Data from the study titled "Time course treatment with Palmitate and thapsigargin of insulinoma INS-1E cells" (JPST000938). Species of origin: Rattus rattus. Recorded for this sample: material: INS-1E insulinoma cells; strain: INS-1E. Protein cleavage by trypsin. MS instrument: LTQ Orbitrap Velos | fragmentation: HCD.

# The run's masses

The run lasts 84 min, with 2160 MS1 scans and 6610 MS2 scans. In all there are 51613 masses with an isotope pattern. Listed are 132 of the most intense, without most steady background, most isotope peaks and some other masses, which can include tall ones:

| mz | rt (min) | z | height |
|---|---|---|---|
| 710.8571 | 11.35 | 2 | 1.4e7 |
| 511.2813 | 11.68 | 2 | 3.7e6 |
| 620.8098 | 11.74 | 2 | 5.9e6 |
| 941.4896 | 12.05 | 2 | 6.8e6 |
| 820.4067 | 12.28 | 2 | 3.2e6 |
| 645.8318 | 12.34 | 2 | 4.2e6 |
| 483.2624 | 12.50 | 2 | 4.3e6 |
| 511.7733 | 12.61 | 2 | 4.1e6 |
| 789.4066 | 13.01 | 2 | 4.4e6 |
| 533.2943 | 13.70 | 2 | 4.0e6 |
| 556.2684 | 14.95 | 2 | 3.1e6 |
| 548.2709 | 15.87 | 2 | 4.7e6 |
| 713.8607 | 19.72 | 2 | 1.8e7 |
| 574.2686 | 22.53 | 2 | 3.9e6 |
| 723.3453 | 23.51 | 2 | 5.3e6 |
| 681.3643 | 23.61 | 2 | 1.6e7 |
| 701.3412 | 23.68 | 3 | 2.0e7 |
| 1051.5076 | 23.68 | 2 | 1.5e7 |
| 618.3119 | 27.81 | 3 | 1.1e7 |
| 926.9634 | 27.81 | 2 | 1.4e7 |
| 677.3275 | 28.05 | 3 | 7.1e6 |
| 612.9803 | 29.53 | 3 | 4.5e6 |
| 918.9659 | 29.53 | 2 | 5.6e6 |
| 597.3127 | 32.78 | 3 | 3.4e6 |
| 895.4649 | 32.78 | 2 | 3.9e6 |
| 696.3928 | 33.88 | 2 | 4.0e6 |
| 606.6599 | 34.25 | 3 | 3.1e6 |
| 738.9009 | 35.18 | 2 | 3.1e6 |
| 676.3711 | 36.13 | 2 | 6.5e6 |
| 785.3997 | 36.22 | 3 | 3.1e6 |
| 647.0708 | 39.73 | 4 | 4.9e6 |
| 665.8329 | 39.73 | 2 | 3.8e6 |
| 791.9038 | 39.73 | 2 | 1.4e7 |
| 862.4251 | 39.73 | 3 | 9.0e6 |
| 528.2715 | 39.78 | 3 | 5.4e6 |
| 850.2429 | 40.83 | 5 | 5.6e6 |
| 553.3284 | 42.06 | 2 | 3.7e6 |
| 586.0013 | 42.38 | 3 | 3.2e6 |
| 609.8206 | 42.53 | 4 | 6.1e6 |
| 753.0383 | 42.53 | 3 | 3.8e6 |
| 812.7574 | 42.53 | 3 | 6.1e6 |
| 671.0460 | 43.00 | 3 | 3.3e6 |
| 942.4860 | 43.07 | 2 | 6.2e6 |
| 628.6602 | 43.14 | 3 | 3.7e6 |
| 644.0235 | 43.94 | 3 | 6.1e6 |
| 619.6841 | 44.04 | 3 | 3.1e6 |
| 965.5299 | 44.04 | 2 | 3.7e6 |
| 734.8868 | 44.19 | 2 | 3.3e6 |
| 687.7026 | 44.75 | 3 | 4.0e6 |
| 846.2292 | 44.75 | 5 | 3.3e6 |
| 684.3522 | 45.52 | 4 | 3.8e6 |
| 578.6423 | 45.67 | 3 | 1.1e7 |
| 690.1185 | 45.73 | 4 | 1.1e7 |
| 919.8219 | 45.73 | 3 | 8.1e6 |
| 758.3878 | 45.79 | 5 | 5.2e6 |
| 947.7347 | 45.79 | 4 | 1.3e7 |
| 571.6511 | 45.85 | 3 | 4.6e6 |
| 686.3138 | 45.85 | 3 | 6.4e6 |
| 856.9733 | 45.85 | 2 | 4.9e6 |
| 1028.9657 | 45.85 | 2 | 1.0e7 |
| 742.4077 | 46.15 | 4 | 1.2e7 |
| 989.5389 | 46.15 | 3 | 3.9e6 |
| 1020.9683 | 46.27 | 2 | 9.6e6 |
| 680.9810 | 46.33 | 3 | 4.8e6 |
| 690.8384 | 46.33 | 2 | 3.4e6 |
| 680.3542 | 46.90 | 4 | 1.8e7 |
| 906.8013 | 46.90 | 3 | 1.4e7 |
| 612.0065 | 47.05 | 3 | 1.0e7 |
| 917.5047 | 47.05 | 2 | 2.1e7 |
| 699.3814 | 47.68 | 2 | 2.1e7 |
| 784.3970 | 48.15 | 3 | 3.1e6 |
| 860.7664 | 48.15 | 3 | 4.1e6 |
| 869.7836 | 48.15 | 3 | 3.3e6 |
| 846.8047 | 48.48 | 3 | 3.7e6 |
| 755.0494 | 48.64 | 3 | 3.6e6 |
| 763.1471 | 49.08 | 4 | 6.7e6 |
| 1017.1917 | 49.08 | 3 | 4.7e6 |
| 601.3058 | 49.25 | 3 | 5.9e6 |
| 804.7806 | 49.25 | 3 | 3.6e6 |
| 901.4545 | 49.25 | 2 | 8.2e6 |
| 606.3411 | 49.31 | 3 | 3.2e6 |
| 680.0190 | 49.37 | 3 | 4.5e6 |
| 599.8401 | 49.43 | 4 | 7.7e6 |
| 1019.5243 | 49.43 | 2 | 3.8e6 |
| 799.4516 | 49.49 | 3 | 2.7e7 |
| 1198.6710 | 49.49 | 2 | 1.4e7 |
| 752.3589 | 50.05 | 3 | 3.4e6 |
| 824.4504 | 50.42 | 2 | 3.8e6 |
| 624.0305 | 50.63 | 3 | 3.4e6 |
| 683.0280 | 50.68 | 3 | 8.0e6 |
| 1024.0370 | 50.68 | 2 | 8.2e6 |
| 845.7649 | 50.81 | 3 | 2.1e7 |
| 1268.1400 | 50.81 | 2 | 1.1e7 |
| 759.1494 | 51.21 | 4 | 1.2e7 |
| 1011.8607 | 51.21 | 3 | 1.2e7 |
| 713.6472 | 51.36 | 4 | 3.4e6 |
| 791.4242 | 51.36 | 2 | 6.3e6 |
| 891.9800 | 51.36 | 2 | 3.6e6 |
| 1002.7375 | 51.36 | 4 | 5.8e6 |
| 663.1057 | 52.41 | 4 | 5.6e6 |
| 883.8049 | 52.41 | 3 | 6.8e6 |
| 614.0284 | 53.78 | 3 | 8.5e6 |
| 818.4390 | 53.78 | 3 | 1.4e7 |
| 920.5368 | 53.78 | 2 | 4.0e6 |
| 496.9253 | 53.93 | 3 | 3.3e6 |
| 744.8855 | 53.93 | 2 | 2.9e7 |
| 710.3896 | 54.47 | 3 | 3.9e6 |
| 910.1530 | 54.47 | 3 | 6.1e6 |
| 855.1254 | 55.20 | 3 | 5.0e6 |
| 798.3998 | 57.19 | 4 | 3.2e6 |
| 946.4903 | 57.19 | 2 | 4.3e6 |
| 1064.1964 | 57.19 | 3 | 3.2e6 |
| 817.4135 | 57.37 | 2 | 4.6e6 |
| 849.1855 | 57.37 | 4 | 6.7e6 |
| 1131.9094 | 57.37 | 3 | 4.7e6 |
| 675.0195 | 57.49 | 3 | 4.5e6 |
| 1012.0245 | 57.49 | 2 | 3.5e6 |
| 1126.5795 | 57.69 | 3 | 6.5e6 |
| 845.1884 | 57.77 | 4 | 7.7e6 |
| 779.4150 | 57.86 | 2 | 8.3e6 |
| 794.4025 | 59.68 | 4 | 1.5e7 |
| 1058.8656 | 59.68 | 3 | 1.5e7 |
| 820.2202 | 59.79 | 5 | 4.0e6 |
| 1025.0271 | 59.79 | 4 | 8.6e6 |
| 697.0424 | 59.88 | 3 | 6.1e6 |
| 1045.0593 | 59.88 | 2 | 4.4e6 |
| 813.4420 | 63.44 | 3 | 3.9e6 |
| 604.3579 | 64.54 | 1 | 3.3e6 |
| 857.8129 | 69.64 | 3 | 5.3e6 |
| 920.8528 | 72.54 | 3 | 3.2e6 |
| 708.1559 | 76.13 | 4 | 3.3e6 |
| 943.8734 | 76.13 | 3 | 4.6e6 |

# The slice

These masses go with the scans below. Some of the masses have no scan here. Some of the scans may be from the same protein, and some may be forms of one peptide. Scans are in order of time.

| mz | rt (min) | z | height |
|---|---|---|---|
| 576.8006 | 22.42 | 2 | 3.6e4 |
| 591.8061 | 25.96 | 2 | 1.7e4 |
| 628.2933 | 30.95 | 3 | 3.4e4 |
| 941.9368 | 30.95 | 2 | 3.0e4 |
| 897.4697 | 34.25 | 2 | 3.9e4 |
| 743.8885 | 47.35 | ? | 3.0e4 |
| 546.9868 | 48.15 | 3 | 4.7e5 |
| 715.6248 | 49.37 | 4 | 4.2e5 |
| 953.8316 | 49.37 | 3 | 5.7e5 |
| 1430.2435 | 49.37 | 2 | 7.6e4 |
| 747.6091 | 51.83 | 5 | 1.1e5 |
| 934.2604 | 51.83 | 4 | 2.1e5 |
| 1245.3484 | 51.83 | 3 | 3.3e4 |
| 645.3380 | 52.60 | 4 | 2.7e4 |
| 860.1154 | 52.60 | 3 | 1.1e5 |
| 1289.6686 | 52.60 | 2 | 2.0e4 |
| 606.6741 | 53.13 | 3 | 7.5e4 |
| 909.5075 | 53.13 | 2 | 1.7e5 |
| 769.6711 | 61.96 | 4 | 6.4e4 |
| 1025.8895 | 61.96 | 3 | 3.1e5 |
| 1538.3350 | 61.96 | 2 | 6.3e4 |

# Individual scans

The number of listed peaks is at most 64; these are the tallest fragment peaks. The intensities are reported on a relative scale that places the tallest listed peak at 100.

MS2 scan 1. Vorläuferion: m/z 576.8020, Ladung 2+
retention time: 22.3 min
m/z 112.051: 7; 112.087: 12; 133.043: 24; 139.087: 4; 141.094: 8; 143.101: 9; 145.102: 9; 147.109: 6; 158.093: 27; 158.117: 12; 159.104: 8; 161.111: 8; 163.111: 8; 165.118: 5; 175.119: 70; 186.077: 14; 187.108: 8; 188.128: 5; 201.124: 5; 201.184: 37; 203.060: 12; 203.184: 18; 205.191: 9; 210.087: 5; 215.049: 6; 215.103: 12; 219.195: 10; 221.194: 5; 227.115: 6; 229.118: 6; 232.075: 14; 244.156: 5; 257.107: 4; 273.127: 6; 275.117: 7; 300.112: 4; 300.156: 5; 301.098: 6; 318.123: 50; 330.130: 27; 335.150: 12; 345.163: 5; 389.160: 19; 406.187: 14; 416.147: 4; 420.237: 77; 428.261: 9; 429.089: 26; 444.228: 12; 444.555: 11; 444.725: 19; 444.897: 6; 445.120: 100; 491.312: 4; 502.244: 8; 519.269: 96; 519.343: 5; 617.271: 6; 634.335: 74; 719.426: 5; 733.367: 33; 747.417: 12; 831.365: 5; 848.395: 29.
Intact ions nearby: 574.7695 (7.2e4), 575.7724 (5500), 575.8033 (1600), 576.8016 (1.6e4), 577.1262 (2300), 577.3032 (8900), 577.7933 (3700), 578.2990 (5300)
Fragment annotation: 175.119 is y1; 335.150 is y2; 406.187 is y3; 519.269 is y4; 733.367 is y6; 420.237 is b1; 634.335 is b3; 747.417 is b4; 158.093 is y1-NH3; 318.123 is y2-NH3; 389.160 is y3-NH3; 502.244 is y4-NH3; 617.271 is y5-NH3; 491.312 is a2; 719.426 is a4; 187.108 is int(VD-CO); 201.124 is int(DL-CO); 215.103 is int(VD); 229.118 is int(DL); 232.075 is int(AC(+57.02)); 300.156 is int(DLA); 345.163 is int(LAC(+57.02)); 112.087 is imm(R-NH3); 133.043 is imm(C(cam))
Ranked matches:
1. (+304.21)-DVDLAC(+57.02)R 50%
2. (+304.21)-DVDIAC(+57.02)R 50%
I/L variants: identical fragment masses.
Protein: Adhesion G protein-coupled receptor B1 (Adgrb1, C0HL12, Rattus norvegicus)

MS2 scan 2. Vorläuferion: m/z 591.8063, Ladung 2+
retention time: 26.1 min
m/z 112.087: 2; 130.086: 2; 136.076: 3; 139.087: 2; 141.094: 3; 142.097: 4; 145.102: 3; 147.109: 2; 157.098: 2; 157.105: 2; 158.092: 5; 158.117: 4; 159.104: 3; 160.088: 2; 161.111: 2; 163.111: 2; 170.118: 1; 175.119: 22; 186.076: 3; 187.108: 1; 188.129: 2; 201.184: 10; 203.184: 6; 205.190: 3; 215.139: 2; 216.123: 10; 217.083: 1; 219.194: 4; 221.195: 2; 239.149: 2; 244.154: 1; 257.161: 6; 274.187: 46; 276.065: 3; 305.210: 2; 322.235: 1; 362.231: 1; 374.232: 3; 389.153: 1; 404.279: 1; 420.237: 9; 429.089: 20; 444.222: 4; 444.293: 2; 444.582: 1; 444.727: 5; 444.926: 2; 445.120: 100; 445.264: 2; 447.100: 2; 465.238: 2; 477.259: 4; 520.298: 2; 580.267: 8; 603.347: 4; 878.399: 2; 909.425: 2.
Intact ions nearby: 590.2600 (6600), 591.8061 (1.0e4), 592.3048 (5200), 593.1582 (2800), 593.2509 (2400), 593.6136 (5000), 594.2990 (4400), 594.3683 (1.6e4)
Fragment annotation: 175.119 is y1; 274.187 is y2; 603.347 is y5; 465.238 is b1; 580.267 is b2; 909.425 is b5; 157.105 is y1-H2O; 158.092 is y1-NH3; 257.161 is y2-NH3; 112.087 is imm(R-NH3); 305.210 is whole tag
Ranked matches:
1. (+304.21)-C(+57.02)DLTDVR 99%
Protein: RAB22A, member RAS oncogene family (Predicted), isoform CRA_b (Rab22a, A0A9K3Y893, Rattus norvegicus)

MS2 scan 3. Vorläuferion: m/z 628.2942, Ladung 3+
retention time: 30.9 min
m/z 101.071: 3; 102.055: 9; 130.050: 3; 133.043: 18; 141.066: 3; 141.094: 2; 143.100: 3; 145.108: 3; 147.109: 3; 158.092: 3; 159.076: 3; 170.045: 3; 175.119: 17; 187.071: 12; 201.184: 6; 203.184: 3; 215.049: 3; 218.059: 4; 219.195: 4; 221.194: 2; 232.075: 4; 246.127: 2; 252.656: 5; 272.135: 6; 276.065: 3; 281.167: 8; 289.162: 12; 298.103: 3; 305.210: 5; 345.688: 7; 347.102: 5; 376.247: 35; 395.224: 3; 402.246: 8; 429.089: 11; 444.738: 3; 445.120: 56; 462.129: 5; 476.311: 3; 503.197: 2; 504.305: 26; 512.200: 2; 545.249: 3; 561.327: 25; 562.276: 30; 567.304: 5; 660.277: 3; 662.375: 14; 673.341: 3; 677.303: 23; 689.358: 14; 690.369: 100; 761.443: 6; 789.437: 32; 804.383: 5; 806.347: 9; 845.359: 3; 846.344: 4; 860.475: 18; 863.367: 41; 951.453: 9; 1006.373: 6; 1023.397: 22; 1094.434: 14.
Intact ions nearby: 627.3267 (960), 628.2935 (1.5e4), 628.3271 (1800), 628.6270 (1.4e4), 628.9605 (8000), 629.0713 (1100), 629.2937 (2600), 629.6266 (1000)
Fragment annotation: 175.119 is y1; 289.162 is y2; 402.246 is y3; 562.276 is y4; 677.303 is y5; 806.347 is y6; 863.367 is y7; 1023.397 is y8; 512.200 is y8^2; 1094.434 is y9; 376.247 is b1; 504.305 is b2; 561.327 is b3; 690.369 is b4; 789.437 is b5; 860.475 is b6; 158.092 is y1-NH3; 272.135 is y2-NH3; 545.249 is y4-NH3; 660.277 is y5-NH3; 845.359 is y7-H2O; 846.344 is y7-NH3; 1006.373 is y8-NH3; 503.197 is y8-H2O^2; 673.341 is b4-NH3; 476.311 is a2; 662.375 is a4; 761.443 is a5; 159.076 is int(GE-CO); 187.071 is int(GE); 218.059 is int(C(+57.02)G); 232.075 is int(AC(+57.02)); 276.065 is int(DC(+57.02)); 347.102 is int(C(+57.02)GE); 462.129 is int(C(+57.02)GED); 101.071 is imm(Q); 102.055 is imm(E); 133.043 is imm(C(cam)); 305.210 is whole tag
Ranked matches:
1. (+304.21)-AQGEVAC(+57.02)GEDC(+57.02)LNR 99%
Protein: [histone H3]-lysine(36) N-trimethyltransferase (Setd2, A0A8I6AUV5, Rattus norvegicus)

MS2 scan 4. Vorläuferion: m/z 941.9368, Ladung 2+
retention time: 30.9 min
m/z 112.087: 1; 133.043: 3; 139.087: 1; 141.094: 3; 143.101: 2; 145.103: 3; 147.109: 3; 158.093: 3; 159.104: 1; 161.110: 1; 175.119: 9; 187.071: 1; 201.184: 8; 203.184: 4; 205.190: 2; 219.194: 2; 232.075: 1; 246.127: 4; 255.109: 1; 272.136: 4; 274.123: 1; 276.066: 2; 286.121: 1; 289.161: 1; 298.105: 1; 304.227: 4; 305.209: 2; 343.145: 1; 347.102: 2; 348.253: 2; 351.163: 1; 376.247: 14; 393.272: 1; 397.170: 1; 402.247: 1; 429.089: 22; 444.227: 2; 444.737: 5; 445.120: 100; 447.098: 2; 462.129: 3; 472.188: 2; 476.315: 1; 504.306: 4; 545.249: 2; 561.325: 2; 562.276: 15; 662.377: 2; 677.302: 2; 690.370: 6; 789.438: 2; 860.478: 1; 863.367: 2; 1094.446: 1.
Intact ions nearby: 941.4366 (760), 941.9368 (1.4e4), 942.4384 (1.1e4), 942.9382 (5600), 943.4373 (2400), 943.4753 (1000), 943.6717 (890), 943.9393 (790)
The same neutral mass as scan 3, at another charge and at about the same time. Shared peaks include that scan's b6, y1, y2, y3, y4, y5, y7 and y9.
Fragment annotation: 175.119 is y1; 289.161 is y2; 402.247 is y3; 562.276 is y4; 677.302 is y5; 863.367 is y7; 1094.446 is y9; 376.247 is b1; 504.306 is b2; 561.325 is b3; 690.370 is b4; 789.438 is b5; 860.478 is b6; 158.093 is y1-NH3; 272.136 is y2-NH3; 545.249 is y4-NH3; 348.253 is a1; 476.315 is a2; 662.377 is a4; 347.102 is int(C(+57.02)GE); 462.129 is int(C(+57.02)GED); 112.087 is imm(R-NH3); 133.043 is imm(C(cam)); 305.209 is whole tag
Ranked matches:
1. (+304.21)-AQGEVAC(+57.02)GEDC(+57.02)LNR 99%
Protein: [histone H3]-lysine(36) N-trimethyltransferase (Setd2, A0A8I6AUV5, Rattus norvegicus)

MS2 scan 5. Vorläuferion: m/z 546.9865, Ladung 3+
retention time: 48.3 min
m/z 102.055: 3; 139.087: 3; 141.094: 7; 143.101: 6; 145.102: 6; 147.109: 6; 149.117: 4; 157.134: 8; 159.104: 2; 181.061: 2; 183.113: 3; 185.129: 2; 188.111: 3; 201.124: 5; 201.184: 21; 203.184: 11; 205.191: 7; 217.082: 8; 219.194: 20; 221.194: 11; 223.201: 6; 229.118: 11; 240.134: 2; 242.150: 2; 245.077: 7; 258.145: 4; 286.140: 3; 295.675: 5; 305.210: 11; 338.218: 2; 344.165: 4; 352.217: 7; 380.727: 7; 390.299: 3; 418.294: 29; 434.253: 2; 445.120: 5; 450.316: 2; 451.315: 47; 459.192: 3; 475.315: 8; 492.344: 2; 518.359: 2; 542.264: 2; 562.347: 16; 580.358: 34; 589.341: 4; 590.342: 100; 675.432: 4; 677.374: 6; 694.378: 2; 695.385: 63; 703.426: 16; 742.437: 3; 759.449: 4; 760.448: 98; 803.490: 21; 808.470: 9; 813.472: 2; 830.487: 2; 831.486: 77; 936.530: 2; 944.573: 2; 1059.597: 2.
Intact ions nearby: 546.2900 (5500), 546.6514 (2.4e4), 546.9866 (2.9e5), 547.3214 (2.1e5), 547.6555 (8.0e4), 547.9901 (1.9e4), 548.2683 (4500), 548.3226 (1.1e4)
Fragment annotation: 451.315 is y1; 580.358 is y2; 695.385 is y3; 808.470 is y4; 936.530 is y6; 418.294 is b1; 475.315 is b2; 590.342 is b3; 703.426 is b4; 760.448 is b5; 831.486 is b6; 944.573 is b7; 1059.597 is b8; 677.374 is y3-H2O; 742.437 is b5-H2O; 813.472 is b6-H2O; 390.299 is a1; 562.347 is a3; 675.432 is a4; 803.490 is a6; 157.134 is int(AI-CO); 185.129 is int(AI); 201.124 is int(DL-CO); 217.082 is int(DE-CO); 229.118 is int(DL); 242.150 is int(LGA); 245.077 is int(DE); 286.140 is int(GDL); 102.055 is imm(E); 305.210 is whole tag
Ranked matches:
1. (+304.21)-LGDLGAIDEK(+304.21) 99%
Protein: Structural maintenance of chromosomes protein (Smc4, A0A8I5ZMN6, Rattus norvegicus)

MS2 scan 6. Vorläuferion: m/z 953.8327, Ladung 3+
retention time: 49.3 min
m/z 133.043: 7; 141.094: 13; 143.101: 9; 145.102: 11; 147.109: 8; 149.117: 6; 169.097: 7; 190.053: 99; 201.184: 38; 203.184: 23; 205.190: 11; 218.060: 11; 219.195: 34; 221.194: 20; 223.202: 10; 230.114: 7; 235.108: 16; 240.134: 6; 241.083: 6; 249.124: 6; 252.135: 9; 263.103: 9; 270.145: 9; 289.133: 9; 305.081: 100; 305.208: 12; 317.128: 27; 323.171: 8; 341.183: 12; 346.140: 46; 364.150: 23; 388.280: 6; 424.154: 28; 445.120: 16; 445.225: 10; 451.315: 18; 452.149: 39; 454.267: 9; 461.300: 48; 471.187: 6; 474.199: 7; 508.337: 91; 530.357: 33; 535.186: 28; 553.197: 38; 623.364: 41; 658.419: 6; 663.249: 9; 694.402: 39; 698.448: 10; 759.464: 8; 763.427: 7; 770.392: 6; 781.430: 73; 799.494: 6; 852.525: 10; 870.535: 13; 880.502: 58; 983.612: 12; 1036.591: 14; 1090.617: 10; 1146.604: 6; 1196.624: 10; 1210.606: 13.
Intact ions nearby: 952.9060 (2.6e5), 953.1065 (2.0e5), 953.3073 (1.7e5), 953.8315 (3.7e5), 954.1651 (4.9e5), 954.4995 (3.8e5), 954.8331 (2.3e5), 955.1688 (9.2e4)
Fragment annotation: 451.315 is y1; 508.337 is y2; 623.364 is y3; 694.402 is y4; 781.430 is y5; 880.502 is y6; 1036.591 is y8; 1196.624 is y9; 190.053 is b1; 305.081 is b2; 452.149 is b3; 553.197 is b4; 1210.606 is b7; 763.427 is y5-H2O; 241.083 is b2-CH4SO; 535.186 is b4-H2O; 663.249 is b5-H2O; 1146.604 is b7-CH4SO; 424.154 is a3; 169.097 is int(PA); 218.060 is int(C(+57.02)G); 230.114 is int(TQ); 235.108 is int(DF-CO); 249.124 is int(FT); 252.135 is int(PAT-H2O); 263.103 is int(DF); 270.145 is int(PAT); 317.128 is int(C(+57.02)GV); 341.183 is int(PATA); 346.140 is int(DFT-H2O); 364.150 is int(DFT); 454.267 is int(PATAL); 530.357 is int(PK(+304.21)); 658.419 is int(QPK(+304.21)); 698.448 is int(PK(+304.21)PA); 759.464 is int(TQPK(+304.21)); 799.494 is int(PK(+304.21)PAT); 870.535 is int(PK(+304.21)PATA); 133.043 is imm(C(cam)); 305.208 is whole tag
Ranked matches:
1. (+42.01)-M(+15.99)DFTQPK(+304.21)PATALC(+57.02)GVVSADGK(+304.21) 99%
Protein: Sister chromatid cohesion protein PDS5 homolog A (Pds5a, A4L9P7, Rattus norvegicus)

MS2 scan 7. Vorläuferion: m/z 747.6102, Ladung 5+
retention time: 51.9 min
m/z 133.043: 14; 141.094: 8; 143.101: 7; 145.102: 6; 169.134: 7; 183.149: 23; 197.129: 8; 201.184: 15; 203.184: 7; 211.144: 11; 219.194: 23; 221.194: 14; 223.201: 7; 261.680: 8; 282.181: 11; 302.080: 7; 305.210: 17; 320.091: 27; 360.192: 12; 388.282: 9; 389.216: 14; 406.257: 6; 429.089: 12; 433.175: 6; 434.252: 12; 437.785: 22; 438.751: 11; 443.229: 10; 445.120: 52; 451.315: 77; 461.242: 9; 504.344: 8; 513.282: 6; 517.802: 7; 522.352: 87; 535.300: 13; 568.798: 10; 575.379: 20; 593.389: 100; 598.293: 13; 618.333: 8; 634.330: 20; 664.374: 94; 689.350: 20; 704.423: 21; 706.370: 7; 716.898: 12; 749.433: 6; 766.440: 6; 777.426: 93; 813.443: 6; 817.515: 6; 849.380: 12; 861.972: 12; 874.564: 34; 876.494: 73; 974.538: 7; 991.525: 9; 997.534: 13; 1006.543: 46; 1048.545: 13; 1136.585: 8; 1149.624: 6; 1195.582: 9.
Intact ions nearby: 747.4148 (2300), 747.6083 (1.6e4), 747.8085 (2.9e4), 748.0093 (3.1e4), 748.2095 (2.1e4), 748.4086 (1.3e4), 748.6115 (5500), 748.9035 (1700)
Fragment annotation: 451.315 is y1; 522.352 is y2; 261.680 is y2^2; 593.389 is y3; 874.564 is y6; 437.785 is y6^2; 517.802 is y7^2; 1149.624 is y8; 813.443 is y12^2; 861.972 is y13^2; 766.440 is y16^3; 406.257 is b1; 535.300 is b2; 777.426 is b4; 876.494 is b5; 991.525 is b6; 1048.545 is b7; 1195.582 is b8; 1006.543 is b13^2; 504.344 is y2-H2O; 575.379 is y3-H2O; 997.534 is b13-H2O^2; 749.433 is a4; 169.134 is int(PV-CO); 183.149 is int(PL-CO); 197.129 is int(PV); 211.144 is int(PL); 282.181 is int(PLA); 320.091 is int(N(+0.98)GM(+15.99)); 360.192 is int(PVY); 433.175 is int(N(+0.98)GM(+15.99)I); 461.242 is int(PVYT); 689.350 is int(PVYTLD); 704.423 is int(EAAK(+304.21)); 133.043 is imm(C(cam)); 305.210 is whole tag
Ranked matches:
1. (+304.21)-TEEIVN(+0.98)GM(+15.99)IEAAK(+304.21)PVYTLDC(+57.02)PLAAAK(+304.21) 99%
Protein: Alanine--tRNA ligase, cytoplasmic (Aars1, P50475, Rattus norvegicus)

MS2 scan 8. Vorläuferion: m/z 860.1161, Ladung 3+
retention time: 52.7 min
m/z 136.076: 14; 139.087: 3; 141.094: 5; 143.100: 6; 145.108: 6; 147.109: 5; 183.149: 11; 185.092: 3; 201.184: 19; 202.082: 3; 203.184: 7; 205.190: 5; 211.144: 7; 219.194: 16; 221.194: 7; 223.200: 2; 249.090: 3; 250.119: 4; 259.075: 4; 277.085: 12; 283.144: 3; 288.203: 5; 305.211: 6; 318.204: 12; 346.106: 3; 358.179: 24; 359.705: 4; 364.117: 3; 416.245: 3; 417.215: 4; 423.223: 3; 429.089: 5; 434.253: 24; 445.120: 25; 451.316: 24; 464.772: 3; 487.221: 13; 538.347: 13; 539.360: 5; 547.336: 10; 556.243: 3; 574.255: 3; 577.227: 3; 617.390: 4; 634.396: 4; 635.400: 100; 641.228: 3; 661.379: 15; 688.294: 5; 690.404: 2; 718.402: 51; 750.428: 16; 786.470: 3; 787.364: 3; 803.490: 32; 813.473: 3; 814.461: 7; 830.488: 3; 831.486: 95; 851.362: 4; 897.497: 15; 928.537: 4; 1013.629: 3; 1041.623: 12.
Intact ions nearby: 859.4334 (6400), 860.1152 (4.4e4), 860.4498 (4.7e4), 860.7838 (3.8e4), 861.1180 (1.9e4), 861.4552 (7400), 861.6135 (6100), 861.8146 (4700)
Fragment annotation: 451.316 is y1; 538.347 is y2; 635.400 is y3; 318.204 is y3^2; 750.428 is y4; 897.497 is y5; 434.253 is b1; 547.336 is b2; 661.379 is b3; 718.402 is b4; 831.486 is b5; 928.537 is b6; 1041.623 is b7; 617.390 is y3-H2O; 813.473 is b5-H2O; 814.461 is b5-NH3; 690.404 is a4; 803.490 is a5; 1013.629 is a7; 183.149 is int(LP-CO); 185.092 is int(PS); 202.082 is int(SN); 211.144 is int(LP); 249.090 is int(M(+15.99)E-CO); 259.075 is int(M(+15.99)E-H2O); 277.085 is int(M(+15.99)E); 346.106 is int(M(+15.99)ES-H2O); 358.179 is int(PIM(+15.99)); 364.117 is int(M(+15.99)ES); 487.221 is int(PIM(+15.99)E); 574.255 is int(PIM(+15.99)ES); 688.294 is int(PIM(+15.99)ESN); 136.076 is imm(Y); 305.211 is whole tag
Ranked matches:
1. (+304.21)-ELNGLPIM(+15.99)ESNYFDPSK(+304.21) 99%
Protein: NADH dehydrogenase [ubiquinone] 1 beta subcomplex subunit 11, mitochondrial (Ndufb11, A6JZT7, Rattus norvegicus)

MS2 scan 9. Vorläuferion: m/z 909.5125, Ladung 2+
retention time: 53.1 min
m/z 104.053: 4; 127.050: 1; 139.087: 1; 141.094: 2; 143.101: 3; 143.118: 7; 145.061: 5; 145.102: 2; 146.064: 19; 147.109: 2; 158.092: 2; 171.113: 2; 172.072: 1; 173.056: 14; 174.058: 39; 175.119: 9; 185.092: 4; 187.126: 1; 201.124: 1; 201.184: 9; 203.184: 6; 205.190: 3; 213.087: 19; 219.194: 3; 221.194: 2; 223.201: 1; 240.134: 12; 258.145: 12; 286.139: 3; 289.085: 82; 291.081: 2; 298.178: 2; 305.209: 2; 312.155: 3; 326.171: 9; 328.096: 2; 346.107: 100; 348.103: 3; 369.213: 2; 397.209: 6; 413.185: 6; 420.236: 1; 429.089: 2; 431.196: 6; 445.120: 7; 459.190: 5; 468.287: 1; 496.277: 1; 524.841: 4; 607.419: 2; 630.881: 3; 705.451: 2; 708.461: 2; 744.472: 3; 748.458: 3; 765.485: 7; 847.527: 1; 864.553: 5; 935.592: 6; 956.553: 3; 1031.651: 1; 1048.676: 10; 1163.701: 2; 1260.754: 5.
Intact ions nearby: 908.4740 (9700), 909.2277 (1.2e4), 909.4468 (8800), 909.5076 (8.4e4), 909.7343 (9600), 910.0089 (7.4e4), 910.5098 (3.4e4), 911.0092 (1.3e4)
Fragment annotation: 175.119 is y1; 607.419 is y2; 708.461 is y3; 765.485 is y4; 864.553 is y5; 935.592 is y6; 1048.676 is y7; 524.841 is y7^2; 1163.701 is y8; 1260.754 is y9; 630.881 is y9^2; 174.058 is b1; 289.085 is b2; 346.107 is b3; 459.190 is b4; 158.092 is y1-NH3; 748.458 is y4-NH3; 847.527 is y5-NH3; 1031.651 is y7-NH3; 328.096 is b3-H2O; 146.064 is a1; 431.196 is a4; 143.118 is int(GI-CO); 145.061 is int(DG-CO); 171.113 is int(GI); 173.056 is int(DG); 185.092 is int(PD-CO); 213.087 is int(PD); 240.134 is int(VGT-H2O); 258.145 is int(VGT); 286.139 is int(DGI); 312.155 is int(VPD); 326.171 is int(PDI); 397.209 is int(PDIA); 496.277 is int(PDIAV); 104.053 is imm(M); 305.209 is whole tag
Ranked matches:
1. (+42.01)-MDGIVPDIAVGTK(+304.21)R 90%
Protein: Polypyrimidine tract-binding protein 1 (Ptbp1, Q00438, Rattus norvegicus)

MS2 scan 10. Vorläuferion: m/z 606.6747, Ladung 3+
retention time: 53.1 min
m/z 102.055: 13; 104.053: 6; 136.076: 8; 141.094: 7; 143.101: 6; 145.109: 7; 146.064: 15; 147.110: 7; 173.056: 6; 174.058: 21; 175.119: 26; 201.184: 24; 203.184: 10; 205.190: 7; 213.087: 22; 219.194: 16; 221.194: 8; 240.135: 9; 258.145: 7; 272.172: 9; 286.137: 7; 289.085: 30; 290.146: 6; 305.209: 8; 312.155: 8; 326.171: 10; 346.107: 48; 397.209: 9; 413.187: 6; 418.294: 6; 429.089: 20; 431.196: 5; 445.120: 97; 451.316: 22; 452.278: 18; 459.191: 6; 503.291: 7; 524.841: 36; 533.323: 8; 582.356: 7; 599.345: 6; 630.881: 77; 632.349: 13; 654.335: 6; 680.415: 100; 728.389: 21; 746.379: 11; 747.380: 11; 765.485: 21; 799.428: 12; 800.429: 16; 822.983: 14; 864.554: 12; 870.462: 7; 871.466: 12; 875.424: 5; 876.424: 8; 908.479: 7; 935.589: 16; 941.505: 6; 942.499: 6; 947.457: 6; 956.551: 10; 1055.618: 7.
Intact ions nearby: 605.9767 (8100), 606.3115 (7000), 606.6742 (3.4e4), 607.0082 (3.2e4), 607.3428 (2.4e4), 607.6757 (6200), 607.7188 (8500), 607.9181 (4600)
The same neutral mass as scan 9, in a different charge state and at about the same time. The peaks in common include that scan's b3, b4, y1, y4, y5, y6, y7^2 and y9^2.
Fragment annotation: 175.119 is y1; 765.485 is y4; 864.554 is y5; 935.589 is y6; 524.841 is y7^2; 582.356 is y8^2; 630.881 is y9^2; 680.415 is y10^2; 822.983 is y13^2; 174.058 is b1; 289.085 is b2; 346.107 is b3; 459.191 is b4; 146.064 is a1; 431.196 is a4; 173.056 is int(DG); 213.087 is int(PD); 240.135 is int(VGT-H2O); 258.145 is int(VGT); 286.137 is int(DGI); 312.155 is int(VPD); 326.171 is int(PDI); 397.209 is int(PDIA); 104.053 is imm(M); 305.209 is whole tag
Ranked matches:
1. (+42.01)-MDGIVPDIAVGTK(+304.21)R 99%
Protein: Polypyrimidine tract-binding protein 1 (Ptbp1, Q00438, Rattus norvegicus)

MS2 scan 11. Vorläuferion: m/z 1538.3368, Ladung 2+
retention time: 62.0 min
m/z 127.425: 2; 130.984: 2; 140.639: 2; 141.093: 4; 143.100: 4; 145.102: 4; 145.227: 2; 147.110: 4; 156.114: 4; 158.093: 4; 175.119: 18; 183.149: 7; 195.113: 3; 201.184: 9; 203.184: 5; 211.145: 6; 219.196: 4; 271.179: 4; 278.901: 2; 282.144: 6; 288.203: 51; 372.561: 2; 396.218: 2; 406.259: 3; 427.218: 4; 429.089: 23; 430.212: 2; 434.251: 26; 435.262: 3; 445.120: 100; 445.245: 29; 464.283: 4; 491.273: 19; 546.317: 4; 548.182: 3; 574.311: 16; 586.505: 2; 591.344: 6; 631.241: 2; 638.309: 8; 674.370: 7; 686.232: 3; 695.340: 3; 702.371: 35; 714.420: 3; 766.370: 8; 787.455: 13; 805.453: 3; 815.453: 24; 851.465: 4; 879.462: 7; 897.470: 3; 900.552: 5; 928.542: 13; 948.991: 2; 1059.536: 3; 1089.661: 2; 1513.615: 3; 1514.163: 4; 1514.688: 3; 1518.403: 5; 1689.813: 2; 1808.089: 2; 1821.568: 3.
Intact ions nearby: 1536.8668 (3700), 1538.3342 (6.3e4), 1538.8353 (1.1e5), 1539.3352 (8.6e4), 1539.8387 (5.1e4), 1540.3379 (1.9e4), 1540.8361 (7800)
Fragment annotation: 175.119 is y1; 288.203 is y2; 714.420 is y6; 815.453 is y7; 434.251 is b1; 491.273 is b2; 638.309 is b3; 766.370 is b4; 879.462 is b5; 158.093 is y1-NH3; 271.179 is y2-NH3; 574.311 is b3-CH4SO; 702.371 is b4-CH4SO; 928.542 is b6-CH4SO; 406.259 is a1; 851.465 is a5; 282.144 is int(PPS); 427.218 is int(PITD); 435.262 is b1 13C
Ranked matches:
1. (+304.21)-EGM(+15.99)QLIYLPPSPLLAESTTPITDIR 90%
Protein: Nardilysin (Nrdc, P47245, Rattus norvegicus)

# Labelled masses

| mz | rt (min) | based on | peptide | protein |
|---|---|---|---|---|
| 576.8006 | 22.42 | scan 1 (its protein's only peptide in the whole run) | (+304.21)-DVDLAC(+57.02)R (I or L uncertain) | Adgrb1 (rests on one peptide) |
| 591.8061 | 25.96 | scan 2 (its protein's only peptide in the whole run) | (+304.21)-C(+57.02)DLTDVR | Rab22a (rests on one peptide) |
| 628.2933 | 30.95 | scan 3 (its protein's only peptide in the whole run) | (+304.21)-AQGEVAC(+57.02)GEDC(+57.02)LNR | Setd2 (rests on one peptide) |
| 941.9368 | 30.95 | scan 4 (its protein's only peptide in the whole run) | (+304.21)-AQGEVAC(+57.02)GEDC(+57.02)LNR | Setd2 (rests on one peptide) |
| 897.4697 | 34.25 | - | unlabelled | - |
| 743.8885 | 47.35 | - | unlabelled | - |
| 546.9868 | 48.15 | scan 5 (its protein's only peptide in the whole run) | (+304.21)-LGDLGAIDEK(+304.21) | Smc4 (rests on one peptide) |
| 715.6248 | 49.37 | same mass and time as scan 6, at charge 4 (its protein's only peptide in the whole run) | (+42.01)-M(+15.99)DFTQPK(+304.21)PATALC(+57.02)GVVSADGK(+304.21) | Pds5a (rests on one peptide) |
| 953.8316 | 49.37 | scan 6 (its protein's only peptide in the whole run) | (+42.01)-M(+15.99)DFTQPK(+304.21)PATALC(+57.02)GVVSADGK(+304.21) | Pds5a (rests on one peptide) |
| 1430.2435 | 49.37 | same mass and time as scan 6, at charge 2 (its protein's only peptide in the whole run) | (+42.01)-M(+15.99)DFTQPK(+304.21)PATALC(+57.02)GVVSADGK(+304.21) | Pds5a (rests on one peptide) |
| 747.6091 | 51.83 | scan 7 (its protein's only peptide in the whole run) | (+304.21)-TEEIVN(+0.98)GM(+15.99)IEAAK(+304.21)PVYTLDC(+57.02)PLAAAK(+304.21) | Aars1 (rests on one peptide) |
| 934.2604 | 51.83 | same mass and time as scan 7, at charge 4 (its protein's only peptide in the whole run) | (+304.21)-TEEIVN(+0.98)GM(+15.99)IEAAK(+304.21)PVYTLDC(+57.02)PLAAAK(+304.21) | Aars1 (rests on one peptide) |
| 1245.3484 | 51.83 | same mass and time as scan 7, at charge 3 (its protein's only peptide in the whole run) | (+304.21)-TEEIVN(+0.98)GM(+15.99)IEAAK(+304.21)PVYTLDC(+57.02)PLAAAK(+304.21) | Aars1 (rests on one peptide) |
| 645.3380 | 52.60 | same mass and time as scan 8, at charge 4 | (+304.21)-ELNGLPIM(+15.99)ESNYFDPSK(+304.21) | Ndufb11 |
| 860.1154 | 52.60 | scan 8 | (+304.21)-ELNGLPIM(+15.99)ESNYFDPSK(+304.21) | Ndufb11 |
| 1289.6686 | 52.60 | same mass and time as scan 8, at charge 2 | (+304.21)-ELNGLPIM(+15.99)ESNYFDPSK(+304.21) | Ndufb11 |
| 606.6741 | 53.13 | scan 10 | (+42.01)-MDGIVPDIAVGTK(+304.21)R | Ptbp1 |
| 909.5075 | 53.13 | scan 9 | (+42.01)-MDGIVPDIAVGTK(+304.21)R | Ptbp1 |
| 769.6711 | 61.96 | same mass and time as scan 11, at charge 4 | (+304.21)-EGM(+15.99)QLIYLPPSPLLAESTTPITDIR | Nrdc |
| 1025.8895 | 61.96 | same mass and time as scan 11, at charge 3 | (+304.21)-EGM(+15.99)QLIYLPPSPLLAESTTPITDIR | Nrdc |
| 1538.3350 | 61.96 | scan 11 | (+304.21)-EGM(+15.99)QLIYLPPSPLLAESTTPITDIR | Nrdc |